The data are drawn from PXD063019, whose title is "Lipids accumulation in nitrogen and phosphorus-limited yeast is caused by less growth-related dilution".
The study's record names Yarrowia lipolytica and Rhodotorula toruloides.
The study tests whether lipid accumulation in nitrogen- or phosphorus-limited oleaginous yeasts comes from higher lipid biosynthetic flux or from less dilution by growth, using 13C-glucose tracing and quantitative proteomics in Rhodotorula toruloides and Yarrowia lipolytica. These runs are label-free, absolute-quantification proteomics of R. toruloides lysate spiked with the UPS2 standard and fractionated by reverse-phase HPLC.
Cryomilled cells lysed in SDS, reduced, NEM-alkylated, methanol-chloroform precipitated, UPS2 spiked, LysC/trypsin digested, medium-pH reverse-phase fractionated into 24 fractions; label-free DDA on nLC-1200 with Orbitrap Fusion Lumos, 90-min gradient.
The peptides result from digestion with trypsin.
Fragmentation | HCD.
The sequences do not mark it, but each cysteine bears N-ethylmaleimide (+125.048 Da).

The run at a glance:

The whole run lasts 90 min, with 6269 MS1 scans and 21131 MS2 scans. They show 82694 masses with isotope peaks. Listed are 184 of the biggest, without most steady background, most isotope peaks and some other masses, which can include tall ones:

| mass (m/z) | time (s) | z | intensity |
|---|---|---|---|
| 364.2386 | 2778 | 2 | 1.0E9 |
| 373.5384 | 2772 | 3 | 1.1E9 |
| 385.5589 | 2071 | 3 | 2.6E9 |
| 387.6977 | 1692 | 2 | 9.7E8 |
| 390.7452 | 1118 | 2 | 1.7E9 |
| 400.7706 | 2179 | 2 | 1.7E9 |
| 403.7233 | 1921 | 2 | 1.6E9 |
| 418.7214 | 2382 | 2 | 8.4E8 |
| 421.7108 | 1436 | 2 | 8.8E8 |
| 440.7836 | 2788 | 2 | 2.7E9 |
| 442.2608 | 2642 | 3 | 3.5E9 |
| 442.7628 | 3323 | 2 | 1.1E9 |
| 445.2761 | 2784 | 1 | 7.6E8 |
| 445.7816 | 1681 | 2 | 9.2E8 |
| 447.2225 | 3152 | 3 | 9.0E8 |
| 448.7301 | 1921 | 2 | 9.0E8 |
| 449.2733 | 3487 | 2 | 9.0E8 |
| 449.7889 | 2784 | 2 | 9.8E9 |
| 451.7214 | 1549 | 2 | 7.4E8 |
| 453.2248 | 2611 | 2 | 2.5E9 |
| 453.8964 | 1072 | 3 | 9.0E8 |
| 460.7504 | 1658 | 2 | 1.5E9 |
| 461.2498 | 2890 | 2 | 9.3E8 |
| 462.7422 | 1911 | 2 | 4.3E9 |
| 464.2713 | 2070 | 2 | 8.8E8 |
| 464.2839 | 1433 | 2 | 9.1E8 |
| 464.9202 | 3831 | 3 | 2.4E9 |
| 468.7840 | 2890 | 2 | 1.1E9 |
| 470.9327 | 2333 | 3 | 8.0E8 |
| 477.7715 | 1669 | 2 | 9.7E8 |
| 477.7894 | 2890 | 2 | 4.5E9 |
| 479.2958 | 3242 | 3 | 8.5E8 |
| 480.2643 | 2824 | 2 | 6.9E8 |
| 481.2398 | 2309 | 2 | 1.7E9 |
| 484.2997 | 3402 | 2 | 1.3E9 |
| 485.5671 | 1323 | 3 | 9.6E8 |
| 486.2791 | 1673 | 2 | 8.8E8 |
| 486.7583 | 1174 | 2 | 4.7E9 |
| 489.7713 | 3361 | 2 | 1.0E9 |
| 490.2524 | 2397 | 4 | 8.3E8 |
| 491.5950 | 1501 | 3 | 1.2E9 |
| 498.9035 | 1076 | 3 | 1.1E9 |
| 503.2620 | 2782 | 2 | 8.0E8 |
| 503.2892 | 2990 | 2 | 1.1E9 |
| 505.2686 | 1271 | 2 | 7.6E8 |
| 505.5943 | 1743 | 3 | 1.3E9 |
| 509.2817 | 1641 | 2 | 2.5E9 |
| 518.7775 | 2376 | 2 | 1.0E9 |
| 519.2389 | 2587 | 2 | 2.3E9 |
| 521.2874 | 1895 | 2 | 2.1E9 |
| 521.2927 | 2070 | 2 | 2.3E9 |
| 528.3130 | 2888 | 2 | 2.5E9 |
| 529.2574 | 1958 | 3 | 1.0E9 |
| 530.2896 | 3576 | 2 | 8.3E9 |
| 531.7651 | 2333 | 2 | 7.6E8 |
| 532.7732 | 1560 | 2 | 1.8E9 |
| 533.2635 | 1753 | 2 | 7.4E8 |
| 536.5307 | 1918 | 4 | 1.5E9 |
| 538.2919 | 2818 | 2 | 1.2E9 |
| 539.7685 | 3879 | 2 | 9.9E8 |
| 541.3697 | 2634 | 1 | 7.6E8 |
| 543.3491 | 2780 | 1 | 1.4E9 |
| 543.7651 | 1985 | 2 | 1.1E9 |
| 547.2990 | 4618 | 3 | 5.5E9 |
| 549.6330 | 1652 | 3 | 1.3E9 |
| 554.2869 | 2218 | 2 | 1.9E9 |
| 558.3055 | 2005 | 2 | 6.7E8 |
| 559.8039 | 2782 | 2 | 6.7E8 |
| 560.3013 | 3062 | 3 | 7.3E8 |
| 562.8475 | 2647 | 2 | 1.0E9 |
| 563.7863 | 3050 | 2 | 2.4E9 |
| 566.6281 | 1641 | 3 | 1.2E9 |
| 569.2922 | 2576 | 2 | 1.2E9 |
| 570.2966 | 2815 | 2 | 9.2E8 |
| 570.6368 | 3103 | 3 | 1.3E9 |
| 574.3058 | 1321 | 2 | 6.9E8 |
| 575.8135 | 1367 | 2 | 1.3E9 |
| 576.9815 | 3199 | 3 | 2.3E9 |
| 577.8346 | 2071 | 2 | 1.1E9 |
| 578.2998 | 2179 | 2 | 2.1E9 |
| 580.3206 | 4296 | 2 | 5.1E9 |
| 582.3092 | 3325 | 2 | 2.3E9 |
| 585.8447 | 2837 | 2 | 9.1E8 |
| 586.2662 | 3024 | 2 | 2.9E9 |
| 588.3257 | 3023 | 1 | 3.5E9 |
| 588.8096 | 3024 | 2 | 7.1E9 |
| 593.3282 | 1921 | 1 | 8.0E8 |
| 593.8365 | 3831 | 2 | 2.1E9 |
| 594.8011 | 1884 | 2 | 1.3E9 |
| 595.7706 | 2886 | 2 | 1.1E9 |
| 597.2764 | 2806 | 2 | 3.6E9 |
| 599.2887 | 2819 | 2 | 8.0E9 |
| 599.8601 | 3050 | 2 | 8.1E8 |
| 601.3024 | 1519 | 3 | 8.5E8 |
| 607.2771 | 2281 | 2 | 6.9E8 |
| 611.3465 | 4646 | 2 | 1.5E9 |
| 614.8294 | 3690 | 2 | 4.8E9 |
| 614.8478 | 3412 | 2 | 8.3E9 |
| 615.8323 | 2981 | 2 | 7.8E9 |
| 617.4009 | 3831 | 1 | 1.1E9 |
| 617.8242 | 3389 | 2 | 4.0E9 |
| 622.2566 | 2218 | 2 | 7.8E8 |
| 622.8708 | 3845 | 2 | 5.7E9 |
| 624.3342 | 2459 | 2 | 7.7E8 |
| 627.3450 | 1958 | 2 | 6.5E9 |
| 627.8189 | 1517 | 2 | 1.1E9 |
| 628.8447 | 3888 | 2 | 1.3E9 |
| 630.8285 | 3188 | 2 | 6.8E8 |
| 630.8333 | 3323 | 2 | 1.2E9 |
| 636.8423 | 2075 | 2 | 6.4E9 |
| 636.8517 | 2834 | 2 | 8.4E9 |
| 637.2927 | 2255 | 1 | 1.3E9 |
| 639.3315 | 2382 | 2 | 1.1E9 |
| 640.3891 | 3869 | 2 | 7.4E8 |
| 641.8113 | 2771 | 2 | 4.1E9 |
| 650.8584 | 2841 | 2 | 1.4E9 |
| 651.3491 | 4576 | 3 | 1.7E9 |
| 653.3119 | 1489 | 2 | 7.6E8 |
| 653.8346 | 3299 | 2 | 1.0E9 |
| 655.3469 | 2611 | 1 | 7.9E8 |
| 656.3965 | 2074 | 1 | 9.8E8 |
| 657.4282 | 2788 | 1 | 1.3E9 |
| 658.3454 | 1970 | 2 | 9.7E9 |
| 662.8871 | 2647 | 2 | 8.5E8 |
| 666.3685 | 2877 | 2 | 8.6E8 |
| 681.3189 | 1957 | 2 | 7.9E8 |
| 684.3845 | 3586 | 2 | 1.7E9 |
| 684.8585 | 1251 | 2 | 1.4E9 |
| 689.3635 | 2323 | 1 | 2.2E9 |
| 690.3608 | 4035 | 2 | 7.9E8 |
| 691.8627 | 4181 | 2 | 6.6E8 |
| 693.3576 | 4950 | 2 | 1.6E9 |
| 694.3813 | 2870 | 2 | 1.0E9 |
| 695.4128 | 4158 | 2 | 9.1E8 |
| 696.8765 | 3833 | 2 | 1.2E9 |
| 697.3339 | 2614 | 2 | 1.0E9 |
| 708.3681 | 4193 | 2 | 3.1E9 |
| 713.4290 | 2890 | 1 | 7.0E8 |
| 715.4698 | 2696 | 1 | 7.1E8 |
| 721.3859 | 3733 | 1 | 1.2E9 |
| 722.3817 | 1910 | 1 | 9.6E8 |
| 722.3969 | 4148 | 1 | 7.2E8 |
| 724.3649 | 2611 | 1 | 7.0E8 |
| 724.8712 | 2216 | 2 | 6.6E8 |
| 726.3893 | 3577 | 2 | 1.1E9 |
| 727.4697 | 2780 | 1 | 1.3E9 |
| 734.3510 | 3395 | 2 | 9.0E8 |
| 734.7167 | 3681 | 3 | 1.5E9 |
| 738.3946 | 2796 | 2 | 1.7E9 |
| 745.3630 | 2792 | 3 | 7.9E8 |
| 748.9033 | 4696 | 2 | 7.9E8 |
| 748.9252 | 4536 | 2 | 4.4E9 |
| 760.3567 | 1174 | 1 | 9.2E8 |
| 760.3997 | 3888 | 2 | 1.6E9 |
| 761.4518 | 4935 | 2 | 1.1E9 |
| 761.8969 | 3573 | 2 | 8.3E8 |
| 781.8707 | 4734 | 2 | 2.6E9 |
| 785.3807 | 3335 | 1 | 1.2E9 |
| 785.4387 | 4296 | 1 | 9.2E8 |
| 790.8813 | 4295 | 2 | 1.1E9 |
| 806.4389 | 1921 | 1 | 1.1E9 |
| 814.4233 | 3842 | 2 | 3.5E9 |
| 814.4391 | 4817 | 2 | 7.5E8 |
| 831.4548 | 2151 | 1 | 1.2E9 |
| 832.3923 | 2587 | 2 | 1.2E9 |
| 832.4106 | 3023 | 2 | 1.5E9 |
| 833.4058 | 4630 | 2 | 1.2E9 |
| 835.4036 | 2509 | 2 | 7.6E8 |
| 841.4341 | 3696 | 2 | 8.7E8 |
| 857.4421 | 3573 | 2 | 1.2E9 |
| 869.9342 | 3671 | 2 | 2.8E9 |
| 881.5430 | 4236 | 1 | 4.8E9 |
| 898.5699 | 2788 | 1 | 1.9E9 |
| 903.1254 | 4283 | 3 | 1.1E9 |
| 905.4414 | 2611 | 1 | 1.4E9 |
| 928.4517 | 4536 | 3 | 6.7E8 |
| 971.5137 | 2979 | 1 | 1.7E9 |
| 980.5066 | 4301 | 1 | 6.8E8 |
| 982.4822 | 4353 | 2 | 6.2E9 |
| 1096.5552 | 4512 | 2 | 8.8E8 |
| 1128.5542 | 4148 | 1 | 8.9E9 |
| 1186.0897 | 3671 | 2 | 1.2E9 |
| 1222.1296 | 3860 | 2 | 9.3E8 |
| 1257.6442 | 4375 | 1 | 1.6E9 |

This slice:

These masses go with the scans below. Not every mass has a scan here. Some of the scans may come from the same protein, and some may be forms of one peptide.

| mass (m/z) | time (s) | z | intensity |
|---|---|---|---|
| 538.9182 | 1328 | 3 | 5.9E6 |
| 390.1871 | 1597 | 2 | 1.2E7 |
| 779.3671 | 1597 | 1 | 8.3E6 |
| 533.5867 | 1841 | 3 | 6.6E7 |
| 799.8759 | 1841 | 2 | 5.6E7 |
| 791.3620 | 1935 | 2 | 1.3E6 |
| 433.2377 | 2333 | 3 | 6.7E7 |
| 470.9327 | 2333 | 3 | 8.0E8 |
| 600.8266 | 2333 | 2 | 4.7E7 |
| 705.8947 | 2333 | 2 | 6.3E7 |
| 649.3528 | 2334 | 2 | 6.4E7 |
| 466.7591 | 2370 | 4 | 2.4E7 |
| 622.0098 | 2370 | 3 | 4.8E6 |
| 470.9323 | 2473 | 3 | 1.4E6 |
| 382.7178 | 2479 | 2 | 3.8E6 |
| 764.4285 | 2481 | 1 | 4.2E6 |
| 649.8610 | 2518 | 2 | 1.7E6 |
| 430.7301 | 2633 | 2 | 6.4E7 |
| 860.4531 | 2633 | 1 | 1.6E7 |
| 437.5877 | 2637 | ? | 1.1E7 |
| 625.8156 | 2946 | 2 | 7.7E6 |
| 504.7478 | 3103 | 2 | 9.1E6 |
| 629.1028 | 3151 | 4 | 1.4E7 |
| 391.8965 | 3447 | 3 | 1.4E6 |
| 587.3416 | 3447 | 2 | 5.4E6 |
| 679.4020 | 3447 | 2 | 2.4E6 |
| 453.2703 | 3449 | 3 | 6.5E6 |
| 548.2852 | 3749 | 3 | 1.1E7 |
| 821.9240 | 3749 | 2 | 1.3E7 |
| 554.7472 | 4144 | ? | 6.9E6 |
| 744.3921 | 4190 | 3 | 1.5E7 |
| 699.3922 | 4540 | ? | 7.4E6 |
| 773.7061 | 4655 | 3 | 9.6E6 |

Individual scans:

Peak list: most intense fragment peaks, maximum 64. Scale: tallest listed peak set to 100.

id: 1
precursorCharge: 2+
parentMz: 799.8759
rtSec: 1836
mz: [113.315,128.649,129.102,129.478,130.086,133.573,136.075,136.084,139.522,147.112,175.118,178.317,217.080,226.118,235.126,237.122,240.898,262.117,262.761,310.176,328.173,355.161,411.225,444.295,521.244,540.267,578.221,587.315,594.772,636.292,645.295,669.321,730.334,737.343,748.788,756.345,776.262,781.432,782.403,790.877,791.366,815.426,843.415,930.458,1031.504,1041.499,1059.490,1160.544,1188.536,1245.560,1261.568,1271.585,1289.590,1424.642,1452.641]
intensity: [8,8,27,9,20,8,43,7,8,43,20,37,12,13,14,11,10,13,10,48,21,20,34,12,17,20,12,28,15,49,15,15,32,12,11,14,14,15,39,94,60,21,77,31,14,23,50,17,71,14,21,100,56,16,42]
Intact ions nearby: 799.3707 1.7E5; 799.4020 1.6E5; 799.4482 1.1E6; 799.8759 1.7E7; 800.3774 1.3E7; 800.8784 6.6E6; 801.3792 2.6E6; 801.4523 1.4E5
Likeliest peptide: NGRPSSMISEETYK (secure, 99%)
Fragment annotation:
147.112: y(1) +K
310.176: y(2) +Y
411.225: y(3) +T
540.267: y(4) +E
669.321: y(5) +E
756.345: y(6) +S
1271.585: y(11)
636.292: y(11)++
328.173: b(3) +NGR
730.334: b(7)
843.415: b(8) +I
930.458: b(9) +S
1059.490: b(10) +E
1188.536: b(11) +E
594.772: b(11)++
1289.590: b(12) +T
645.295: b(12)++
1452.641: b(13) +Y
129.102: y(1)-H2O
130.086: y(1)-NH3
521.244: b(10)-H2O++
815.426: a(8)
1160.544: a(11)
1424.642: a(13)
790.877: prec-H2O++
791.366: prec-NH3++
136.075: immonium Y

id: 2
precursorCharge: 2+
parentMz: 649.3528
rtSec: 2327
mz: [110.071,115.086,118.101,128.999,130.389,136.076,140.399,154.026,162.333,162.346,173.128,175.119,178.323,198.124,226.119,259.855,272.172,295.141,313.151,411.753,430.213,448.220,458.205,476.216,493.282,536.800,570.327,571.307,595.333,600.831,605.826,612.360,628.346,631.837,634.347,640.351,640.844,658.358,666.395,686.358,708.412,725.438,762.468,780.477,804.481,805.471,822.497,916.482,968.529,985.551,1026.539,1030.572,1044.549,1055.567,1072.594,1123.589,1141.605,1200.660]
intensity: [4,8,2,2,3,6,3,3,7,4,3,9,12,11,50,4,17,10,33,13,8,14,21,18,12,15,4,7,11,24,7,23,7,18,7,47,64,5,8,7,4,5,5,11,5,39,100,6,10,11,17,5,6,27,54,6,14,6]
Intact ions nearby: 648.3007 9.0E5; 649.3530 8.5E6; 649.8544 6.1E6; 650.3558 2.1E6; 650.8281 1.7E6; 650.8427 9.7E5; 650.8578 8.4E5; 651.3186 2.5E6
Likeliest peptide: PQSYPLPSRPR (secure, 99%)
Fragment annotation:
175.119: y(1) +R
272.172: y(2) +P
612.360: y(5) +PSR
725.438: y(6) +L
822.497: y(7) +P
411.753: y(7)++
985.551: y(8) +Y
493.282: y(8)++
1072.594: y(9) +S
536.800: y(9)++
1200.660: y(10) +Q
600.831: y(10)++
226.119: b(2) +PQ
313.151: b(3) +S
476.216: b(4) +Y
686.358: b(6) +PL
1026.539: b(9) +PSR
1123.589: b(10) +P
595.333: y(5)-NH3
708.412: y(6)-NH3
804.481: y(7)-H2O
805.471: y(7)-NH3
968.529: y(8)-NH3
1055.567: y(9)-NH3
295.141: b(3)-H2O
458.205: b(4)-H2O
198.124: a(2)
448.220: a(4)
658.358: a(6)
640.351: prec-H2O++
640.844: prec-NH3++
136.076: immonium Y

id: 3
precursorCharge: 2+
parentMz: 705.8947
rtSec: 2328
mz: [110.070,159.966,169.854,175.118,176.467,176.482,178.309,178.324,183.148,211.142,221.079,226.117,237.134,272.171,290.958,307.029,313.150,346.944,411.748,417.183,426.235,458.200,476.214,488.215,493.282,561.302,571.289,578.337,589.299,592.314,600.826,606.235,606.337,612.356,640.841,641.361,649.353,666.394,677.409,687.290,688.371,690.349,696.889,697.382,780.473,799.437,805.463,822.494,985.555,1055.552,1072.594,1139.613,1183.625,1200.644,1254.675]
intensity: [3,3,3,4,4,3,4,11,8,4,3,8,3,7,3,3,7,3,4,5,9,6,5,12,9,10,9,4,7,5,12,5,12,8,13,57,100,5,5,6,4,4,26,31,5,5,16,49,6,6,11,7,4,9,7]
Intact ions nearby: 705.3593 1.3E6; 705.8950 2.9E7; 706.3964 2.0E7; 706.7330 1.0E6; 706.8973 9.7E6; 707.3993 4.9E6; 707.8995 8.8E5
Relative to scan 2, this peptide measures about 113.08 Da heavier. The two peak together, so the shorter may have broken off the longer in the ion source. Shared peaks include scan 2's y(5), y(7), y(7)++, y(8), y(8)++, y(9), y(10) and y(10)++. Shifted by that mass: that scan's b(3) to 426.235 (b(4) here), b(4) to 589.299 (b(5) here), b(6) to 799.437 (b(7) here), b(9) to 1139.613 (b(10) here).
Likeliest peptide: IPQSYPLPSRPR (secure, 99%)
Fragment annotation:
175.118: y(1) +R
272.171: y(2) +P
612.356: y(5) +PSR
822.494: y(7) +PL
411.748: y(7)++
985.555: y(8) +Y
493.282: y(8)++
1072.594: y(9) +S
1200.644: y(10) +Q
600.826: y(10)++
649.353: y(11)++ +P
211.142: b(2) +IP
426.235: b(4) +QS
589.299: b(5) +Y
799.437: b(7) +PL
1139.613: b(10) +PSR
805.463: y(7)-NH3
1055.552: y(9)-NH3
1183.625: y(10)-NH3
592.314: y(10)-NH3++
640.841: y(11)-NH3++
571.289: b(5)-H2O
561.302: b(10)-H2O++
183.148: a(2)
696.889: prec-H2O++
697.382: prec-NH3++
226.117: int PQ
313.150: int PQS
476.214: int PQSY

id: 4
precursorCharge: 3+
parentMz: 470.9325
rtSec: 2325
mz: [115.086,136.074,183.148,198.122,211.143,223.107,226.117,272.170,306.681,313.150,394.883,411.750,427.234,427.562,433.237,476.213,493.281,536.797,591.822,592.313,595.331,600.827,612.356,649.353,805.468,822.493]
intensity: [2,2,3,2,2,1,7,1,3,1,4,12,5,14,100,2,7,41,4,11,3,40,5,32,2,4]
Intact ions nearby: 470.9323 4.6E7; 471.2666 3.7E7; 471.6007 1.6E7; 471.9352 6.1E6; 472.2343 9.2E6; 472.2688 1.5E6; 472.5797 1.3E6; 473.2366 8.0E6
The same neutral mass as scan 3, at another charge and at about the same time. Shared peaks include that scan's b(2), y(2), y(5), y(7), y(7)++, y(8)++, y(10)++ and y(11)++.
Likeliest peptide: IPQSYPLPSRPR (secure, 99%)
Fragment annotation:
272.170: y(2) +PR
612.356: y(5) +PSR
306.681: y(5)++
822.493: y(7) +PL
411.750: y(7)++
493.281: y(8)++ +Y
536.797: y(9)++ +S
600.827: y(10)++ +Q
649.353: y(11)++ +P
433.237: y(11)+++
211.143: b(2) +IP
595.331: y(5)-NH3
805.468: y(7)-NH3
591.822: y(10)-H2O++
592.313: y(10)-NH3++
183.148: a(2)
198.122: int PQ-CO
226.117: int PQ
313.150: int PQS
476.213: int PQSY
136.074: immonium Y

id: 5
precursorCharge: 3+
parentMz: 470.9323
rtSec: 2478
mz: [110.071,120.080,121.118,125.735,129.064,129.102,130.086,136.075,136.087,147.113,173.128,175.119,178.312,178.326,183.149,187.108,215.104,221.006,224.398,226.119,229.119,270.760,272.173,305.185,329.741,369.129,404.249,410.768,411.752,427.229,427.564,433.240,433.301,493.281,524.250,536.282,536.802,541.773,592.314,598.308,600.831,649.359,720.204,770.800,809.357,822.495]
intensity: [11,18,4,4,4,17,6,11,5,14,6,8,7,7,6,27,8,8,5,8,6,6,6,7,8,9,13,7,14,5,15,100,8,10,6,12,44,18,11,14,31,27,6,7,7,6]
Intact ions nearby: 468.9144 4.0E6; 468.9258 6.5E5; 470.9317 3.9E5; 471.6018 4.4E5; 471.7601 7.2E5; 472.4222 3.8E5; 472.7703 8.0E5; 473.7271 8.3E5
Same neutral mass as scan 3, at another charge, but 3 min later. Shared peaks include that scan's y(1), y(2), y(7), y(7)++, y(8)++, y(10)++ and y(11)++.
Likeliest peptide: IPQSYPLPSRPR (secure, 99%)
Fragment annotation:
175.119: y(1) +R
272.173: y(2) +P
822.495: y(7)
411.752: y(7)++
493.281: y(8)++ +Y
536.802: y(9)++ +S
600.831: y(10)++ +Q
649.359: y(11)++ +P
433.240: y(11)+++
592.314: y(10)-NH3++
183.149: a(2)
136.075: immonium Y

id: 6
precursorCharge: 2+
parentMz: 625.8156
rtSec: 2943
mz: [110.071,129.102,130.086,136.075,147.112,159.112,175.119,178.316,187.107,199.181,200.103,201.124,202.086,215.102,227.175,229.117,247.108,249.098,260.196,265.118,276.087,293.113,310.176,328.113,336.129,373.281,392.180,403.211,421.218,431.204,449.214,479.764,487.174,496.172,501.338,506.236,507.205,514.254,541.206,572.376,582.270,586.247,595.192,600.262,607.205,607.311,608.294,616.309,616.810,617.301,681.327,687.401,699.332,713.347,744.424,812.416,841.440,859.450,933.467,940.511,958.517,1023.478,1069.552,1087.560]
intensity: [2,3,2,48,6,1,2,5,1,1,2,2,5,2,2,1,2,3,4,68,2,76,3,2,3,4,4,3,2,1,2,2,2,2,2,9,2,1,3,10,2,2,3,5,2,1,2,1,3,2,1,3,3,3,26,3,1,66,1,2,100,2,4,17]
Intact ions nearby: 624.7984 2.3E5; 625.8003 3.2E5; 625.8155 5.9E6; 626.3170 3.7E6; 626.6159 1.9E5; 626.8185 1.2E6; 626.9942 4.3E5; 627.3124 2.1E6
Likeliest peptide: YEVDGDAQLLK (secure, 99%)
Fragment annotation:
147.112: y(1) +K
260.196: y(2) +L
373.281: y(3) +L
501.338: y(4) +Q
572.376: y(5) +A
687.401: y(6) +D
744.424: y(7) +G
859.450: y(8) +D
958.517: y(9) +V
479.764: y(9)++
1087.560: y(10) +E
293.113: b(2) +YE
392.180: b(3) +V
507.205: b(4) +D
129.102: y(1)-H2O
130.086: y(1)-NH3
841.440: y(8)-H2O
940.511: y(9)-H2O
1069.552: y(10)-H2O
265.118: a(2)
616.810: prec-H2O++
617.301: prec-NH3++
187.107: int VD-CO
199.181: int LL-CO
200.103: int AQ
201.124: int EV-CO
215.102: int VD
227.175: int LL
229.117: int EV
136.075: immonium Y

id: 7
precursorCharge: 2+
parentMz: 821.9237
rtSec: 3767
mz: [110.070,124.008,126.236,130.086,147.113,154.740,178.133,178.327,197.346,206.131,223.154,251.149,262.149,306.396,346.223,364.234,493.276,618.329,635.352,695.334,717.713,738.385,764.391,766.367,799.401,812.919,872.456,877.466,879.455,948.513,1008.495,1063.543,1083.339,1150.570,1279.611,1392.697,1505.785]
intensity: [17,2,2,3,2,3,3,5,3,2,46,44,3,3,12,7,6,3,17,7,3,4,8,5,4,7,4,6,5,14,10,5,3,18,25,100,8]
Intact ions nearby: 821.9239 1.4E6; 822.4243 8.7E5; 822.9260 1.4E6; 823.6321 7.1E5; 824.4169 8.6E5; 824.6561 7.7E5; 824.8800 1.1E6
Likeliest peptide: HILESDALEPYLSR (secure, 99%)
Fragment annotation:
262.149: y(2) +SR
635.352: y(5) +PYL
764.391: y(6) +E
877.466: y(7) +L
948.513: y(8) +A
1063.543: y(9) +D
1150.570: y(10) +S
1279.611: y(11) +E
1392.697: y(12) +L
1505.785: y(13) +I
251.149: b(2) +HI
364.234: b(3) +L
493.276: b(4) +E
695.334: b(6) +SD
766.367: b(7) +A
879.455: b(8) +L
1008.495: b(9) +E
618.329: y(5)-NH3
346.223: b(3)-H2O
223.154: a(2)
812.919: prec-H2O++
110.070: immonium H

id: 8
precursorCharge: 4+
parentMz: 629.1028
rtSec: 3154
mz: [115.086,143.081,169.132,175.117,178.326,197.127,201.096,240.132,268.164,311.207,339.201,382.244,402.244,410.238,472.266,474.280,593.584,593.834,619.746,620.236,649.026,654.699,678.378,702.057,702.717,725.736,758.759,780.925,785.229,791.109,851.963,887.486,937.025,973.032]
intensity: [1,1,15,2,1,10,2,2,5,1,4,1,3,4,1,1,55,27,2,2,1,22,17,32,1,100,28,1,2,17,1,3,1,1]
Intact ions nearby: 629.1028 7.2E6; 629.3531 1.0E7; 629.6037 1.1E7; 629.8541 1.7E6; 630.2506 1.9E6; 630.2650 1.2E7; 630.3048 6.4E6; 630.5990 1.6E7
Likeliest peptide: AAPVAAAPVAAARPSPIRDITN[Deamidated]GVAR (favoured, 70%)
Fragment annotation:
175.117: y(1) +R
402.244: y(4) +GVA
654.699: y(19)+++
678.378: y(20)+++ +A
702.057: y(21)+++ +A
725.736: y(22)+++ +A
758.759: y(23)+++ +V
791.109: y(24)+++ +P
593.584: y(24)++++
143.081: b(2) +AA
240.132: b(3) +P
339.201: b(4) +V
410.238: b(5) +A
973.032: y(19)-NH3++
115.086: a(2)
311.207: a(4)
382.244: a(5)
169.132: int PV-CO
197.127: int PV
268.164: int APV
593.834: y(24)++++ isotope

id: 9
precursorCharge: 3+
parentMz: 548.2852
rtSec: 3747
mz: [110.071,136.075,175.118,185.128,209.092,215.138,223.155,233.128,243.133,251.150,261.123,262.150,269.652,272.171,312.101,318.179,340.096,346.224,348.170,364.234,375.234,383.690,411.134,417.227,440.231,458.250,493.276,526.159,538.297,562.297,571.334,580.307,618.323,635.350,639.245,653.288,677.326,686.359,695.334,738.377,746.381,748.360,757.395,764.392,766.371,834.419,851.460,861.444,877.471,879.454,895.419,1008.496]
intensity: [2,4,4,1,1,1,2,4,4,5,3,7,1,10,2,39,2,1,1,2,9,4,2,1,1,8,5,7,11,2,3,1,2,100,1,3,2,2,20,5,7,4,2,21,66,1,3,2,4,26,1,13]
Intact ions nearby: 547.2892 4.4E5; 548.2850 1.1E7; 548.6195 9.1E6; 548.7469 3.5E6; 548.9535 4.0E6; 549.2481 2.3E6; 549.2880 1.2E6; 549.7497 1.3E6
The same neutral mass as scan 7, in a different charge state and at about the same time. Shared peaks include that scan's b(6), b(7), b(8), b(9), y(2), y(5), y(6) and y(7).
Likeliest peptide: HILESDALEPYLSR (secure, 99%)
Fragment annotation:
175.118: y(1) +R
262.150: y(2) +S
375.234: y(3) +L
538.297: y(4) +Y
269.652: y(4)++
635.350: y(5) +P
318.179: y(5)++
764.392: y(6) +E
877.471: y(7) +L
251.150: b(2) +HI
364.234: b(3) +L
493.276: b(4) +E
580.307: b(5) +S
695.334: b(6) +D
348.170: b(6)++
766.371: b(7) +A
383.690: b(7)++
879.454: b(8) +L
440.231: b(8)++
1008.496: b(9) +E
618.323: y(5)-NH3
746.381: y(6)-H2O
346.224: b(3)-H2O
562.297: b(5)-H2O
677.326: b(6)-H2O
748.360: b(7)-H2O
861.444: b(8)-H2O
223.155: a(2)
738.377: a(7)
851.460: a(8)
185.128: int AL
215.138: int LE-CO
233.128: int PY-CO
243.133: int LE
261.123: int PY
110.071: immonium H
136.075: immonium Y

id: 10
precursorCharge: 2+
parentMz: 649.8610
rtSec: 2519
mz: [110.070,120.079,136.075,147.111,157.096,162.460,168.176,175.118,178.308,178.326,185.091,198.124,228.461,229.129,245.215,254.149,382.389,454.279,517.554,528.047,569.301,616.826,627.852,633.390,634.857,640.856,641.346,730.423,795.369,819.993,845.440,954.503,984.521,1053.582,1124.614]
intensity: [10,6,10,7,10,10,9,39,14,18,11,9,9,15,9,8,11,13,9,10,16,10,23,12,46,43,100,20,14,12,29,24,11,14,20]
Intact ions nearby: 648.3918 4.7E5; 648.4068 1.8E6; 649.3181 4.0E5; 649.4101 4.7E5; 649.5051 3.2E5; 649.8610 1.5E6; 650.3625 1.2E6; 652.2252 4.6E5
Likeliest peptide: SPIRDITNGVAR (secure, 99%)
Fragment annotation:
175.118: y(1) +R
730.423: y(7)
845.440: y(8) +D
185.091: b(2) +SP
454.279: b(4) +IR
569.301: b(5) +D
954.503: b(9)
1053.582: b(10) +V
1124.614: b(11) +A
229.129: y(2)-NH3
984.521: y(9)-NH3
157.096: a(2)
640.856: prec-H2O++
641.346: prec-NH3++

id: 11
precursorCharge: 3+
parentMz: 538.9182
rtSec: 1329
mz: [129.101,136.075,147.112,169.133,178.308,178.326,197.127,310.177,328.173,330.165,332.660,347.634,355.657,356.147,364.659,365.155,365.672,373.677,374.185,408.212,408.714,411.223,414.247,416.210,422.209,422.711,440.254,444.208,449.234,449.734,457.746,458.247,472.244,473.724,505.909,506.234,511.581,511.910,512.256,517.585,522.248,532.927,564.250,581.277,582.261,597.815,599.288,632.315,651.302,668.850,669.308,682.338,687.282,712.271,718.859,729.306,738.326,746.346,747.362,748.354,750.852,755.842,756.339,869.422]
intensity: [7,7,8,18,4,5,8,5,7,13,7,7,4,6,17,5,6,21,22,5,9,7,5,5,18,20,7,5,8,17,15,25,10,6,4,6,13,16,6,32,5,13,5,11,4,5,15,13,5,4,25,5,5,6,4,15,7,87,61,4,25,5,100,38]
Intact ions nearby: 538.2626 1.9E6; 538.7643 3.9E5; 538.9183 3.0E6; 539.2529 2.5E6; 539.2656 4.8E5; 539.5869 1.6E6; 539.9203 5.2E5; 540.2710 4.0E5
Against scan 1, this peptide measures about 16.00 Da heavier. Recurring here: scan 1's b(3), y(1), y(2), y(3), y(5) and y(6).
Likeliest peptide: NGRPSSM[Oxidation]ISEETYK (secure, 99%)
Fragment annotation:
147.112: y(1) +K
310.177: y(2) +Y
411.223: y(3) +T
669.308: y(5) +EE
756.339: y(6) +S
869.422: y(7) +I
750.852: y(13)++
328.173: b(3) +NGR
512.256: b(5) +PS
599.288: b(6) +S
473.724: b(9)++ +M[Oxidation]IS
129.101: y(1)-H2O
651.302: y(5)-H2O
738.326: y(6)-H2O
581.277: b(6)-H2O
582.261: b(6)-NH3
364.659: b(7)-H2O++
365.155: b(7)-NH3++
517.585: prec-CH4SO+++
330.165: int ISE
136.075: immonium Y

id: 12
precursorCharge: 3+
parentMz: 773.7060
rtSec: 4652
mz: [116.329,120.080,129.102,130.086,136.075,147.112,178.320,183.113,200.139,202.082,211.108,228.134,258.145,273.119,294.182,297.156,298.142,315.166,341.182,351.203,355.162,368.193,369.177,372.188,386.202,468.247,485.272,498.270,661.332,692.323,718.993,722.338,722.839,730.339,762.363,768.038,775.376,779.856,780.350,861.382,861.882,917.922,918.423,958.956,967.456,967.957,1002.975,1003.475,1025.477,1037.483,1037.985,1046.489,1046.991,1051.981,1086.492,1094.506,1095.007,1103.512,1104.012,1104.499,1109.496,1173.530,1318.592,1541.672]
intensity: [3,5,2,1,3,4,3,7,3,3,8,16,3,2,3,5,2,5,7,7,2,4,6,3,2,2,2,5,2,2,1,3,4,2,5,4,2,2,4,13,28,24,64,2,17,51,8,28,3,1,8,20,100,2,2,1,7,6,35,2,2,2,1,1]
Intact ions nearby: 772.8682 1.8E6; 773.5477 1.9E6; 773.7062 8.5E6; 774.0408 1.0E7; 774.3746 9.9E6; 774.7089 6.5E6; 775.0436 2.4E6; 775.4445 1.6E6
Likeliest peptide: LNSAVIYDRDFSYNYFGFK (secure, 99%)
Fragment annotation:
147.112: y(1) +K
294.182: y(2) +F
351.203: y(3) +G
498.270: y(4) +F
661.332: y(5) +Y
775.376: y(6) +N
1025.477: y(8) +SY
722.338: y(11)++ +RDF
779.856: y(12)++ +D
861.382: y(13)++ +Y
917.922: y(14)++ +I
967.456: y(15)++ +V
1002.975: y(16)++ +A
1046.489: y(17)++ +S
1103.512: y(18)++ +N
228.134: b(2) +LN
315.166: b(3) +S
386.202: b(4) +A
485.272: b(5) +V
129.102: y(1)-H2O
130.086: y(1)-NH3
1541.672: y(12)-NH3
1037.483: y(17)-H2O++
1037.985: y(17)-NH3++
1094.506: y(18)-H2O++
1095.007: y(18)-NH3++
211.108: b(2)-NH3
297.156: b(3)-H2O
298.142: b(3)-NH3
368.193: b(4)-H2O
369.177: b(4)-NH3
468.247: b(5)-NH3
200.139: a(2)
768.038: prec-NH3+++
258.145: int SAV
273.119: int NSA
372.188: int NSAV
120.080: immonium F
136.075: immonium Y
722.839: y(11)++ isotope

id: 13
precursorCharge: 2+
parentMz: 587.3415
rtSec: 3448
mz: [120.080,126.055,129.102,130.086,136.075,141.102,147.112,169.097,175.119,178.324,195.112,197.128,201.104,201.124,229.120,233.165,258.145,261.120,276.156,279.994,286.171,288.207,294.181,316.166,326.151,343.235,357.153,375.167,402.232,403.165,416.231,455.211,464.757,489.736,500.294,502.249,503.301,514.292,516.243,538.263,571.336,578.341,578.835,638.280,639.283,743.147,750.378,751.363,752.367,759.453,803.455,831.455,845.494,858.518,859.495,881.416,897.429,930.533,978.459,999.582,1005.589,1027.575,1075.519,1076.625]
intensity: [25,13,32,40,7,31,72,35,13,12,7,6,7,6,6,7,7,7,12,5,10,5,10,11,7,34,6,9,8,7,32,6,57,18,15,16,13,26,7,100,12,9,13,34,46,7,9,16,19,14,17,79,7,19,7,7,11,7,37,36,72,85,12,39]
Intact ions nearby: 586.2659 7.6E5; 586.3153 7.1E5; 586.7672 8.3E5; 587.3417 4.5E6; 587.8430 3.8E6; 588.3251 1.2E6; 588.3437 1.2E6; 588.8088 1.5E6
Likeliest peptide: PAFVRPYPVK (secure, 99%)
Fragment annotation:
147.112: y(1) +K
343.235: y(3) +PV
759.453: y(6) +RPY
858.518: y(7) +V
1005.589: y(8) +F
503.301: y(8)++
1076.625: y(9) +A
169.097: b(2) +PA
316.166: b(3) +F
571.336: b(5) +VR
286.171: b(5)++
831.455: b(7) +PY
416.231: b(7)++
464.757: b(8)++ +P
1027.575: b(9) +V
514.292: b(9)++
129.102: y(1)-H2O
130.086: y(1)-NH3
141.102: a(2)
803.455: a(7)
999.582: a(9)
578.341: prec-H2O++
578.835: prec-NH3++
197.128: int PV
120.080: immonium F
136.075: immonium Y

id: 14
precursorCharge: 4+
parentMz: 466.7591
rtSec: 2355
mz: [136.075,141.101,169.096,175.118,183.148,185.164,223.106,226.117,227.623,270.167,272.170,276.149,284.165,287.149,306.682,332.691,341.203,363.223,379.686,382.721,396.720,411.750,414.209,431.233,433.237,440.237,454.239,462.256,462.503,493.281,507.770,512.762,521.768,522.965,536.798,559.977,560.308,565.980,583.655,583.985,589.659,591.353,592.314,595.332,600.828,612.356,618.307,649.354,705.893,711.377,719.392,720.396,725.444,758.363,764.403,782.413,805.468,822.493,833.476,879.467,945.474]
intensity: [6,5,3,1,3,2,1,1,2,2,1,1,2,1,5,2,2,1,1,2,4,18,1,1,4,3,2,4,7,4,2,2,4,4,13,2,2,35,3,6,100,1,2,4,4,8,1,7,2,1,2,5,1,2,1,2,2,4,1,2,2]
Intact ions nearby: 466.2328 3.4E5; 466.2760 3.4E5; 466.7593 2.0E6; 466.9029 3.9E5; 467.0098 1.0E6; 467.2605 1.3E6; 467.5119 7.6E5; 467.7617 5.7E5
Against scan 4, the neutral mass is about 453.23 Da heavier. Recurring here: scan 4's y(5)++, y(7), y(7)++, y(8)++, y(9)++, y(10)++, y(11)++ and y(11)+++.
Likeliest peptide: PAERIPQSYPLPSRPR (secure, 99%)
Fragment annotation:
175.118: y(1) +R
272.170: y(2) +P
612.356: y(5) +PSR
306.682: y(5)++
725.444: y(6) +L
363.223: y(6)++
822.493: y(7) +P
411.750: y(7)++
493.281: y(8)++ +Y
536.798: y(9)++ +S
600.828: y(10)++ +Q
649.354: y(11)++ +P
433.237: y(11)+++
705.893: y(12)++ +I
522.965: y(13)+++ +R
565.980: y(14)+++ +E
589.659: y(15)+++ +A
169.096: b(2) +PA
454.239: b(4) +ER
227.623: b(4)++
284.165: b(5)++ +I
332.691: b(6)++ +P
396.720: b(7)++ +Q
879.467: b(8) +S
440.237: b(8)++
521.768: b(9)++ +Y
595.332: y(5)-NH3
805.468: y(7)-NH3
592.314: y(10)-NH3++
431.233: b(8)-H2O++
512.762: b(9)-H2O++
141.101: a(2)
462.256: prec-H2O++++
462.503: prec-NH3++++
226.117: int PQ
136.075: immonium Y

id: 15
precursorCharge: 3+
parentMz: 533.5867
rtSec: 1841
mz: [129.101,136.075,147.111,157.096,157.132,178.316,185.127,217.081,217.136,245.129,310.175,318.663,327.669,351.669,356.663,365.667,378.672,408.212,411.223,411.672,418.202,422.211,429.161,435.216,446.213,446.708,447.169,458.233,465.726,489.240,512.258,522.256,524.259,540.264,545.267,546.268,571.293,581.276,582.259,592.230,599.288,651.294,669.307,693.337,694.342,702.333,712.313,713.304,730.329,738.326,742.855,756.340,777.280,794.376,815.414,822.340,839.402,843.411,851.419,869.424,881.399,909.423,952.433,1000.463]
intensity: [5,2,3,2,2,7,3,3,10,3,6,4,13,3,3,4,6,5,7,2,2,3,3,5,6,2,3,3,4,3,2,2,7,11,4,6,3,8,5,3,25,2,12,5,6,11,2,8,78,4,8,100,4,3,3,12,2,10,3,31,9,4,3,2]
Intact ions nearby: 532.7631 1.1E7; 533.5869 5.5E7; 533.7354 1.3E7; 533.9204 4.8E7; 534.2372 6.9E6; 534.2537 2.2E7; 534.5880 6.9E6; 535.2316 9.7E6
Same neutral mass as scan 1, in a different charge state and at about the same time. Shared peaks include that scan's b(7), b(8), y(1), y(2), y(3), y(4), y(5) and y(6).
Likeliest peptide: NGRPSSMISEETYK (secure, 99%)
Fragment annotation:
147.111: y(1) +K
310.175: y(2) +Y
411.223: y(3) +T
540.264: y(4) +E
669.307: y(5) +E
756.340: y(6) +S
378.672: y(6)++
869.424: y(7) +I
435.216: y(7)++
1000.463: y(8) +M
742.855: y(13)++
512.258: b(5)
599.288: b(6) +S
730.329: b(7) +M
365.667: b(7)++
843.411: b(8) +I
422.211: b(8)++
465.726: b(9)++ +S
129.101: y(1)-H2O
522.256: y(4)-H2O
651.294: y(5)-H2O
738.326: y(6)-H2O
851.419: y(7)-H2O
581.276: b(6)-H2O
582.259: b(6)-NH3
712.313: b(7)-H2O
713.304: b(7)-NH3
356.663: b(7)-H2O++
571.293: a(6)
702.333: a(7)
815.414: a(8)
217.081: int SE
217.136: int MI-CO
245.129: int MI
447.169: int SEET
136.075: immonium Y

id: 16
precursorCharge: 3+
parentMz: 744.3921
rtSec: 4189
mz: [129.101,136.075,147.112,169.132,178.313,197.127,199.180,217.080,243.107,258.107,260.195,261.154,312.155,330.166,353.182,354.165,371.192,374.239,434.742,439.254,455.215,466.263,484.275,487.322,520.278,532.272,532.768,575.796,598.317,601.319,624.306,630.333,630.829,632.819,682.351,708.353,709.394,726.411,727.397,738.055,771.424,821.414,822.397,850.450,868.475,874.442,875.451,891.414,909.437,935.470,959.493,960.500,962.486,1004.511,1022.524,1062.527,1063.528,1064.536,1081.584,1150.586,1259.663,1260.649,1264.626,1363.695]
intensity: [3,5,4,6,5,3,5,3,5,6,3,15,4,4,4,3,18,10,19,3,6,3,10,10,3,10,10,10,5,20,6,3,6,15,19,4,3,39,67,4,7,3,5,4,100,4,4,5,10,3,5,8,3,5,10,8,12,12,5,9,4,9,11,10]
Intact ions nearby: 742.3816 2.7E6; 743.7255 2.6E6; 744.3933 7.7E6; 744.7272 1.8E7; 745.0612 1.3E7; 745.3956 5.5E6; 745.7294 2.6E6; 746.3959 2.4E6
Likeliest peptide: N[Deamidated]TIIAHNGSIQNVPGIPDELK (secure, 98%)
Fragment annotation:
147.112: y(1) +K
260.195: y(2) +L
601.319: y(5) +PDE
771.424: y(7) +GI
868.475: y(8) +P
434.742: y(8)++
484.275: y(9)++ +V
1081.584: y(10) +N
217.080: b(2) +N[Deamidated]T
330.166: b(3) +I
909.437: b(9)
1022.524: b(10) +I
1150.586: b(11) +Q
575.796: b(11)++
1264.626: b(12) +N
632.819: b(12)++
1363.695: b(13) +V
682.351: b(13)++
129.101: y(1)-H2O
312.155: b(3)-H2O
1004.511: b(10)-H2O
624.306: b(12)-NH3++
169.132: int VP-CO
197.127: int VP
243.107: int QN
455.215: int IPDE

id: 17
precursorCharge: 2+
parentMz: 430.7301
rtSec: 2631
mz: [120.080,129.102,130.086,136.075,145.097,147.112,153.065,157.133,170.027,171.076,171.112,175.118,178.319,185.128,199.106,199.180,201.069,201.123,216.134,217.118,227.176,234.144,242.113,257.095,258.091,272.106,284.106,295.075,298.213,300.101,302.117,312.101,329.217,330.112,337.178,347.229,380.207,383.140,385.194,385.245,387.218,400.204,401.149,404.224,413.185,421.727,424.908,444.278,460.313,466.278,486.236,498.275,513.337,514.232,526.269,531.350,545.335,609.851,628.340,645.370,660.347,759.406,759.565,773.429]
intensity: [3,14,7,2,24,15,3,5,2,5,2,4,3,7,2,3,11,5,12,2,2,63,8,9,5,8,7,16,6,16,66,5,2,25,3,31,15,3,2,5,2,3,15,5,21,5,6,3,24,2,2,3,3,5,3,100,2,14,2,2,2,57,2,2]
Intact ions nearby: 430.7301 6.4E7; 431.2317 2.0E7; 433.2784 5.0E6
Likeliest peptide: TCALISK (secure, 99%)
Fragment annotation:
147.112: y(1) +K
234.144: y(2) +S
347.229: y(3) +I
460.313: y(4) +L
531.350: y(5) +A
759.406: y(6) +C
380.207: y(6)++
330.112: b(2) +TC
401.149: b(3) +A
514.232: b(4) +L
129.102: y(1)-H2O
130.086: y(1)-NH3
216.134: y(2)-H2O
217.118: y(2)-NH3
329.217: y(3)-H2O
513.337: y(5)-H2O
312.101: b(2)-H2O
383.140: b(3)-H2O
302.117: a(2)
486.236: a(4)
421.727: prec-H2O++
157.133: int AL-CO
185.128: int AL
199.180: int LI-CO
201.123: int IS
227.176: int LI
272.106: int CA-CO
298.213: int ALI
300.101: int CA
385.245: int ALIS
413.185: int CAL
526.269: int CALI

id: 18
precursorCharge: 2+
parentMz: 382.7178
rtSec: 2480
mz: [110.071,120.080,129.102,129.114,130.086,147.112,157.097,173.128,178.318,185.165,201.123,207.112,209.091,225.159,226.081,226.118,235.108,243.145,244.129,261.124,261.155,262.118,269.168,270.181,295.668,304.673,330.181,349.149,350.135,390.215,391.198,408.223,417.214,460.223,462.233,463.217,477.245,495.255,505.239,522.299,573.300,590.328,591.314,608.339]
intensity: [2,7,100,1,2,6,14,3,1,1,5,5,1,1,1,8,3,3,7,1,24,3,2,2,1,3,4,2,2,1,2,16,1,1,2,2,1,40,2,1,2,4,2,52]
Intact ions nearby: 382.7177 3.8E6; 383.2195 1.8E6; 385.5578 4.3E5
Likeliest peptide: GVLSFNK (probable, 85%)
Fragment annotation:
147.112: y(1) +K
261.155: y(2) +N
408.223: y(3) +F
495.255: y(4) +S
608.339: y(5) +L
304.673: y(5)++
157.097: b(2) +GV
270.181: b(3) +L
130.086: y(1)-NH3
243.145: y(2)-H2O
244.129: y(2)-NH3
390.215: y(3)-H2O
391.198: y(3)-NH3
477.245: y(4)-H2O
590.328: y(5)-H2O
591.314: y(5)-NH3
295.668: y(5)-H2O++
129.102: a(2)
173.128: int LS-CO
201.123: int LS
207.112: int SF-CO
235.108: int SF
262.118: int FN
349.149: int SFN
462.233: int LSFN
120.080: immonium F

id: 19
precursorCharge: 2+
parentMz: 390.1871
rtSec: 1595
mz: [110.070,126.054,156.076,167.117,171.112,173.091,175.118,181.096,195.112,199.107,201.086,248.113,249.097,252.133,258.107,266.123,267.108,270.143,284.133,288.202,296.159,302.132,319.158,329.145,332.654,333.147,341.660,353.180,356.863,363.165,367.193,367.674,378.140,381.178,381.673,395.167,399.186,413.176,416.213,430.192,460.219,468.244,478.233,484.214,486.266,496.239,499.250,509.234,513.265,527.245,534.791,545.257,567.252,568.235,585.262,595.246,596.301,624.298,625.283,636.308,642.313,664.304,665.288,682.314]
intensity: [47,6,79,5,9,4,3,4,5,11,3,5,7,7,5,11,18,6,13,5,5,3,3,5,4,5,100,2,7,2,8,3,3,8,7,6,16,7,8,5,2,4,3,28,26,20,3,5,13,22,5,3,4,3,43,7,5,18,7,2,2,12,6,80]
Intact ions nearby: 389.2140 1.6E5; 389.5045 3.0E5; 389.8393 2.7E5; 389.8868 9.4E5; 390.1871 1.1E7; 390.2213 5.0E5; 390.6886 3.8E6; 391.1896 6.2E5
Likeliest peptide: PPTAEQH (secure, 99%)
Fragment annotation:
156.076: y(1) +H
284.133: y(2) +Q
413.176: y(3) +E
484.214: y(4) +A
585.262: y(5) +T
682.314: y(6) +P
341.660: y(6)++
195.112: b(2) +PP
296.159: b(3) +T
367.193: b(4) +A
496.239: b(5) +E
624.298: b(6) +Q
266.123: y(2)-H2O
267.108: y(2)-NH3
395.167: y(3)-H2O
567.252: y(5)-H2O
568.235: y(5)-NH3
664.304: y(6)-H2O
665.288: y(6)-NH3
332.654: y(6)-H2O++
333.147: y(6)-NH3++
478.233: b(5)-H2O
167.117: a(2)
468.244: a(5)
596.301: a(6)
381.178: prec-H2O++
381.673: prec-NH3++
171.112: int PT-CO
173.091: int TA
181.096: int PT-H2O
199.107: int PT
201.086: int AE
252.133: int PTA-H2O
258.107: int EQ
270.143: int PTA
302.132: int TAE
329.145: int AEQ
399.186: int PTAE
430.192: int TAEQ
527.245: int PTAEQ
110.070: immonium H

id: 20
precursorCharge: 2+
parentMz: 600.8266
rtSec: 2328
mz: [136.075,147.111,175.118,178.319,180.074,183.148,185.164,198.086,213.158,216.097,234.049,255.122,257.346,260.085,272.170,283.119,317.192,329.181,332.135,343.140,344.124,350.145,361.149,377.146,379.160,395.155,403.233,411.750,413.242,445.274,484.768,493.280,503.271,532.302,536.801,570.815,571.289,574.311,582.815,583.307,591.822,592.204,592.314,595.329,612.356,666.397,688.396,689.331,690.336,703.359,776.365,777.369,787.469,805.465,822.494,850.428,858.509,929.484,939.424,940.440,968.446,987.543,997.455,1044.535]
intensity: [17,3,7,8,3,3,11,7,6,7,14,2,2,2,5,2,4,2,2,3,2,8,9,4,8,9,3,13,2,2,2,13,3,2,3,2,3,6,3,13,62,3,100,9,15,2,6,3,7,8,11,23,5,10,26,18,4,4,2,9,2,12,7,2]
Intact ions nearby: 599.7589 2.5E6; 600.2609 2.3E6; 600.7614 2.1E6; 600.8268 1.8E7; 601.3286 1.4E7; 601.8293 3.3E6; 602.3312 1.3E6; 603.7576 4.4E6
Relative to scan 2, this peptide measures about 97.05 Da lighter. The two peak together, so the shorter may have broken off the longer in the ion source. Recurring here: scan 2's y(1), y(2), y(5), y(7), y(7)++, y(8)++ and y(9)++. Moved by the same mass: scan 2's b(3) to 216.097 (b(2) here), b(4) to 379.160 (b(3) here), b(9) to 929.484 (b(8) here).
Likeliest peptide: QSYPLPSRPR (secure, 99%)
Fragment annotation:
175.118: y(1) +R
272.170: y(2) +P
612.356: y(5) +PSR
822.494: y(7) +PL
411.750: y(7)++
493.280: y(8)++ +Y
536.801: y(9)++ +S
216.097: b(2) +QS
379.160: b(3) +Y
929.484: b(8)
595.329: y(5)-NH3
805.465: y(7)-NH3
403.233: y(7)-NH3++
484.768: y(8)-NH3++
198.086: b(2)-H2O
361.149: b(3)-H2O
571.289: b(5)-H2O
591.822: prec-H2O++
592.314: prec-NH3++
136.075: immonium Y

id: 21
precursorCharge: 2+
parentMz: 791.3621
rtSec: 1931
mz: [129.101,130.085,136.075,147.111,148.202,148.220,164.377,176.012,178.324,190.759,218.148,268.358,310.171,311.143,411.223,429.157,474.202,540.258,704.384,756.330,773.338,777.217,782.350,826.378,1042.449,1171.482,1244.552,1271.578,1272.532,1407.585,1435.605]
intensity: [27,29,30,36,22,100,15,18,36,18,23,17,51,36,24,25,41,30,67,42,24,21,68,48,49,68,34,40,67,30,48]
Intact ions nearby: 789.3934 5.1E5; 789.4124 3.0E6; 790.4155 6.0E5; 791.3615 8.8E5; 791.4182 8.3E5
Likeliest peptide: N[Ammonia-loss]GRPSSMISEETYK (uncertain, 40%)
Fragment annotation:
147.111: y(1) +K
310.171: y(2) +Y
411.223: y(3) +T
540.258: y(4) +E
756.330: y(6) +SE
1271.578: y(11)
311.143: b(3) +N[Ammonia-loss]GR
826.378: b(8)
1042.449: b(10) +SE
1171.482: b(11) +E
1272.532: b(12) +T
1435.605: b(13) +Y
129.101: y(1)-H2O
130.085: y(1)-NH3
782.350: prec-H2O++
136.075: immonium Y

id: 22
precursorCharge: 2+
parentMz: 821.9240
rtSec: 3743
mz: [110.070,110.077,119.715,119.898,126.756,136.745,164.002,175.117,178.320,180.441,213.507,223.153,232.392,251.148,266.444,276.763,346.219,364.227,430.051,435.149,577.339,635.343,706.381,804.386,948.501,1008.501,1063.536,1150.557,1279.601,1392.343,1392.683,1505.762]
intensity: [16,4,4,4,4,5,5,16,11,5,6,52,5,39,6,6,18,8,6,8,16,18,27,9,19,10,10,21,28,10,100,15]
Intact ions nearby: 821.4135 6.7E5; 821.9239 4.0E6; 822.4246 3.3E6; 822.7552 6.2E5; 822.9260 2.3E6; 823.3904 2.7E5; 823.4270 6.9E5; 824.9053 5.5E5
Same neutral mass as scan 9, at another charge and at about the same time. The peaks in common include that scan's b(2), b(3), y(1) and y(5).
Likeliest peptide: HILESDALEPYLSR (secure, 99%)
Fragment annotation:
175.117: y(1) +R
635.343: y(5)
948.501: y(8) +ALE
1063.536: y(9) +D
1150.557: y(10) +S
1279.601: y(11) +E
1392.683: y(12) +L
1505.762: y(13) +I
251.148: b(2) +HI
364.227: b(3) +L
346.219: b(3)-H2O
223.153: a(2)
110.070: immonium H

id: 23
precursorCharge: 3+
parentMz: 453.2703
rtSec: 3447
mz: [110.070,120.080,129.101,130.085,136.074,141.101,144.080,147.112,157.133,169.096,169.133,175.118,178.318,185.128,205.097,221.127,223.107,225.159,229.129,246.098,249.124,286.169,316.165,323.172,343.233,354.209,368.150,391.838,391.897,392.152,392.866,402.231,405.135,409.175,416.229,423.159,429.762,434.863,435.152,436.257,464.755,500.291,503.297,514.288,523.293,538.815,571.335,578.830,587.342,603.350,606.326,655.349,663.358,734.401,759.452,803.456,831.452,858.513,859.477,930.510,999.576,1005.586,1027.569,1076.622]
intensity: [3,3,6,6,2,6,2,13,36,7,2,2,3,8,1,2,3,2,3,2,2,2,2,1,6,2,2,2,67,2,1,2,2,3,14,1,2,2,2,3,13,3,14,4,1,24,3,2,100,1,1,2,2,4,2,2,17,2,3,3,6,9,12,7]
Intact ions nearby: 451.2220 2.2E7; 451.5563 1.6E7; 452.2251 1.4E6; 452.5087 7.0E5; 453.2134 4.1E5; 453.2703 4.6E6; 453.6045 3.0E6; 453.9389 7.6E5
Relative to scan 13, the neutral mass is about 184.12 Da heavier. Shared peaks include scan 13's y(1), y(3), y(6), y(7), y(8), y(8)++ and y(9).
Likeliest peptide: ALPAFVRPYPVK (secure, 99%)
Fragment annotation:
147.112: y(1) +K
343.233: y(3) +PV
603.350: y(5) +PY
759.452: y(6) +R
858.513: y(7) +V
429.762: y(7)++
1005.586: y(8) +F
503.297: y(8)++
1076.622: y(9) +A
538.815: y(9)++
587.342: y(10)++ +P
391.897: y(10)+++
185.128: b(2) +AL
129.101: y(1)-H2O
130.085: y(1)-NH3
578.830: y(10)-NH3++
157.133: a(2)
141.101: int PA-CO
169.096: int PA
316.165: int PAF
571.335: int PAFVR
120.080: immonium F
136.074: immonium Y

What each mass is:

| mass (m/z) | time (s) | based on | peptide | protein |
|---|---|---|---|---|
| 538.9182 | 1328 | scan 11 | NGRPSSM[Oxidation]ISEETYK | Ribonucleoside-diphosphate reductase (A0A2S9ZXT2) |
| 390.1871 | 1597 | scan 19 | PPTAEQH | FGENESH: predicted gene_5.71 protein (A0A061APW2) |
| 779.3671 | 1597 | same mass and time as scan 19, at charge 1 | PPTAEQH | FGENESH: predicted gene_5.71 protein (A0A061APW2) |
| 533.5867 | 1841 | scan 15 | NGRPSSMISEETYK | Ribonucleoside-diphosphate reductase (A0A2S9ZXT2) |
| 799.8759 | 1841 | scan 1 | NGRPSSMISEETYK | Ribonucleoside-diphosphate reductase (A0A2S9ZXT2) |
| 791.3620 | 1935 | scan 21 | N[Ammonia-loss]GRPSSMISEETYK (only a guess) | Ribonucleoside-diphosphate reductase (A0A2S9ZXT2), if the peptide is right |
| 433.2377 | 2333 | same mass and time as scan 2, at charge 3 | PQSYPLPSRPR | NADH-ubiquinone oxidoreductase 9.5 kDa subunit (A0A2T0A3R6) |
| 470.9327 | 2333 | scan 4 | IPQSYPLPSRPR | NADH-ubiquinone oxidoreductase 9.5 kDa subunit (A0A2T0A3R6) |
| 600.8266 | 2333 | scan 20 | QSYPLPSRPR | NADH-ubiquinone oxidoreductase 9.5 kDa subunit (A0A2T0A3R6) |
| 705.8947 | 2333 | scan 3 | IPQSYPLPSRPR | NADH-ubiquinone oxidoreductase 9.5 kDa subunit (A0A2T0A3R6) |
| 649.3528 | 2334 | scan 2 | PQSYPLPSRPR | NADH-ubiquinone oxidoreductase 9.5 kDa subunit (A0A2T0A3R6) |
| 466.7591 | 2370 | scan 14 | PAERIPQSYPLPSRPR | NADH-ubiquinone oxidoreductase 9.5 kDa subunit (A0A2T0A3R6) |
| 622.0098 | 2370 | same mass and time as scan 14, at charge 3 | PAERIPQSYPLPSRPR | NADH-ubiquinone oxidoreductase 9.5 kDa subunit (A0A2T0A3R6) |
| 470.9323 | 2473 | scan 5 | IPQSYPLPSRPR | NADH-ubiquinone oxidoreductase 9.5 kDa subunit (A0A2T0A3R6) |
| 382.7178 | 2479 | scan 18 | GVLSFNK | FGENESH: predicted gene_5.71 protein (A0A061APW2) |
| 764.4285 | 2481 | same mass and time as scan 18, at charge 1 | GVLSFNK | FGENESH: predicted gene_5.71 protein (A0A061APW2) |
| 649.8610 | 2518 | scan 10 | SPIRDITNGVAR | Ribonucleoside-diphosphate reductase (A0A2S9ZXT2) |
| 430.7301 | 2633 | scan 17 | TCALISK | Ribonucleoside-diphosphate reductase (A0A2S9ZXT2) |
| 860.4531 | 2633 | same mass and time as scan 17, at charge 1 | TCALISK | Ribonucleoside-diphosphate reductase (A0A2S9ZXT2) |
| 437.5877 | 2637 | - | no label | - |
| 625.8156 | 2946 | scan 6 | YEVDGDAQLLK | FGENESH: predicted gene_7.251 protein (A0A0K3CHP1) |
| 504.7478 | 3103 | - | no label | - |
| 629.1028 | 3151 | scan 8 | AAPVAAAPVAAARPSPIRDITN[Deamidated]GVAR (uncertain) | Ribonucleoside-diphosphate reductase (A0A2S9ZXT2), if the peptide is right |
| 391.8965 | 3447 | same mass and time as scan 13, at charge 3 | PAFVRPYPVK | FGENESH: predicted gene_7.251 protein (A0A0K3CHP1) |
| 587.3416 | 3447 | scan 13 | PAFVRPYPVK | FGENESH: predicted gene_7.251 protein (A0A0K3CHP1) |
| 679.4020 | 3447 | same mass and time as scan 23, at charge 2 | ALPAFVRPYPVK | FGENESH: predicted gene_7.251 protein (A0A0K3CHP1) |
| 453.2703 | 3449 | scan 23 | ALPAFVRPYPVK | FGENESH: predicted gene_7.251 protein (A0A0K3CHP1) |
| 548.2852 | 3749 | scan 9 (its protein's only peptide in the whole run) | HILESDALEPYLSR | BY PROTMAP: gi|472586140|gb|EMS23668.1| 20S proteasome subunit alpha 6 [Rhodosporidium toruloides NP11] gi|647397774|emb|CDR41021.1| RHTO0S05e10924g1_1 [Rhodosporidium toruloides] (A0A0K3CNP1) (rests on one peptide) |
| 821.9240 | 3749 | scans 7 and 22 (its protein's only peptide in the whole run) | HILESDALEPYLSR | BY PROTMAP: gi|472586140|gb|EMS23668.1| 20S proteasome subunit alpha 6 [Rhodosporidium toruloides NP11] gi|647397774|emb|CDR41021.1| RHTO0S05e10924g1_1 [Rhodosporidium toruloides] (A0A0K3CNP1) (rests on one peptide) |
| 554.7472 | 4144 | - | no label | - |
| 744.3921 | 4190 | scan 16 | N[Deamidated]TIIAHNGSIQNVPGIPDELK | Ribonucleoside-diphosphate reductase (A0A2S9ZXT2) |
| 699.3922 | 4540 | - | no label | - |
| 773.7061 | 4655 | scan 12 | LNSAVIYDRDFSYNYFGFK | Ribonucleoside-diphosphate reductase (A0A2S9ZXT2) |

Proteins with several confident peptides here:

- Scans 1, 10, 11, 12, 15, 16 and 17: 5 peptides of Ribonucleoside-diphosphate reductase (AAT19DRAFT_11290, A0A2S9ZXT2). These scans cover residues 110-123, 132-150, 238-244, 668-688 and 793-804 of its 932 residues. Scans 8 and 21 may belong here too.
- Scans 2, 3, 4, 5, 14 and 20: 4 peptides of NADH-ubiquinone oxidoreductase 9.5 kDa subunit (AAT19DRAFT_16582, A0A2T0A3R6). These scans cover residues 130-145 of its 159 residues.
- Scans 6, 13 and 23: 3 peptides of FGENESH: predicted gene_7.251 protein (FGENESH: predicted gene_7.251, A0A0K3CHP1). These scans cover residues 646-657 and 759-769 of its 935 residues.
- Scans 18 and 19: 2 peptides of FGENESH: predicted gene_5.71 protein (FGENESH: predicted gene_5.71, A0A061APW2). These scans cover residues 5-11 and 58-64 of its 64 residues.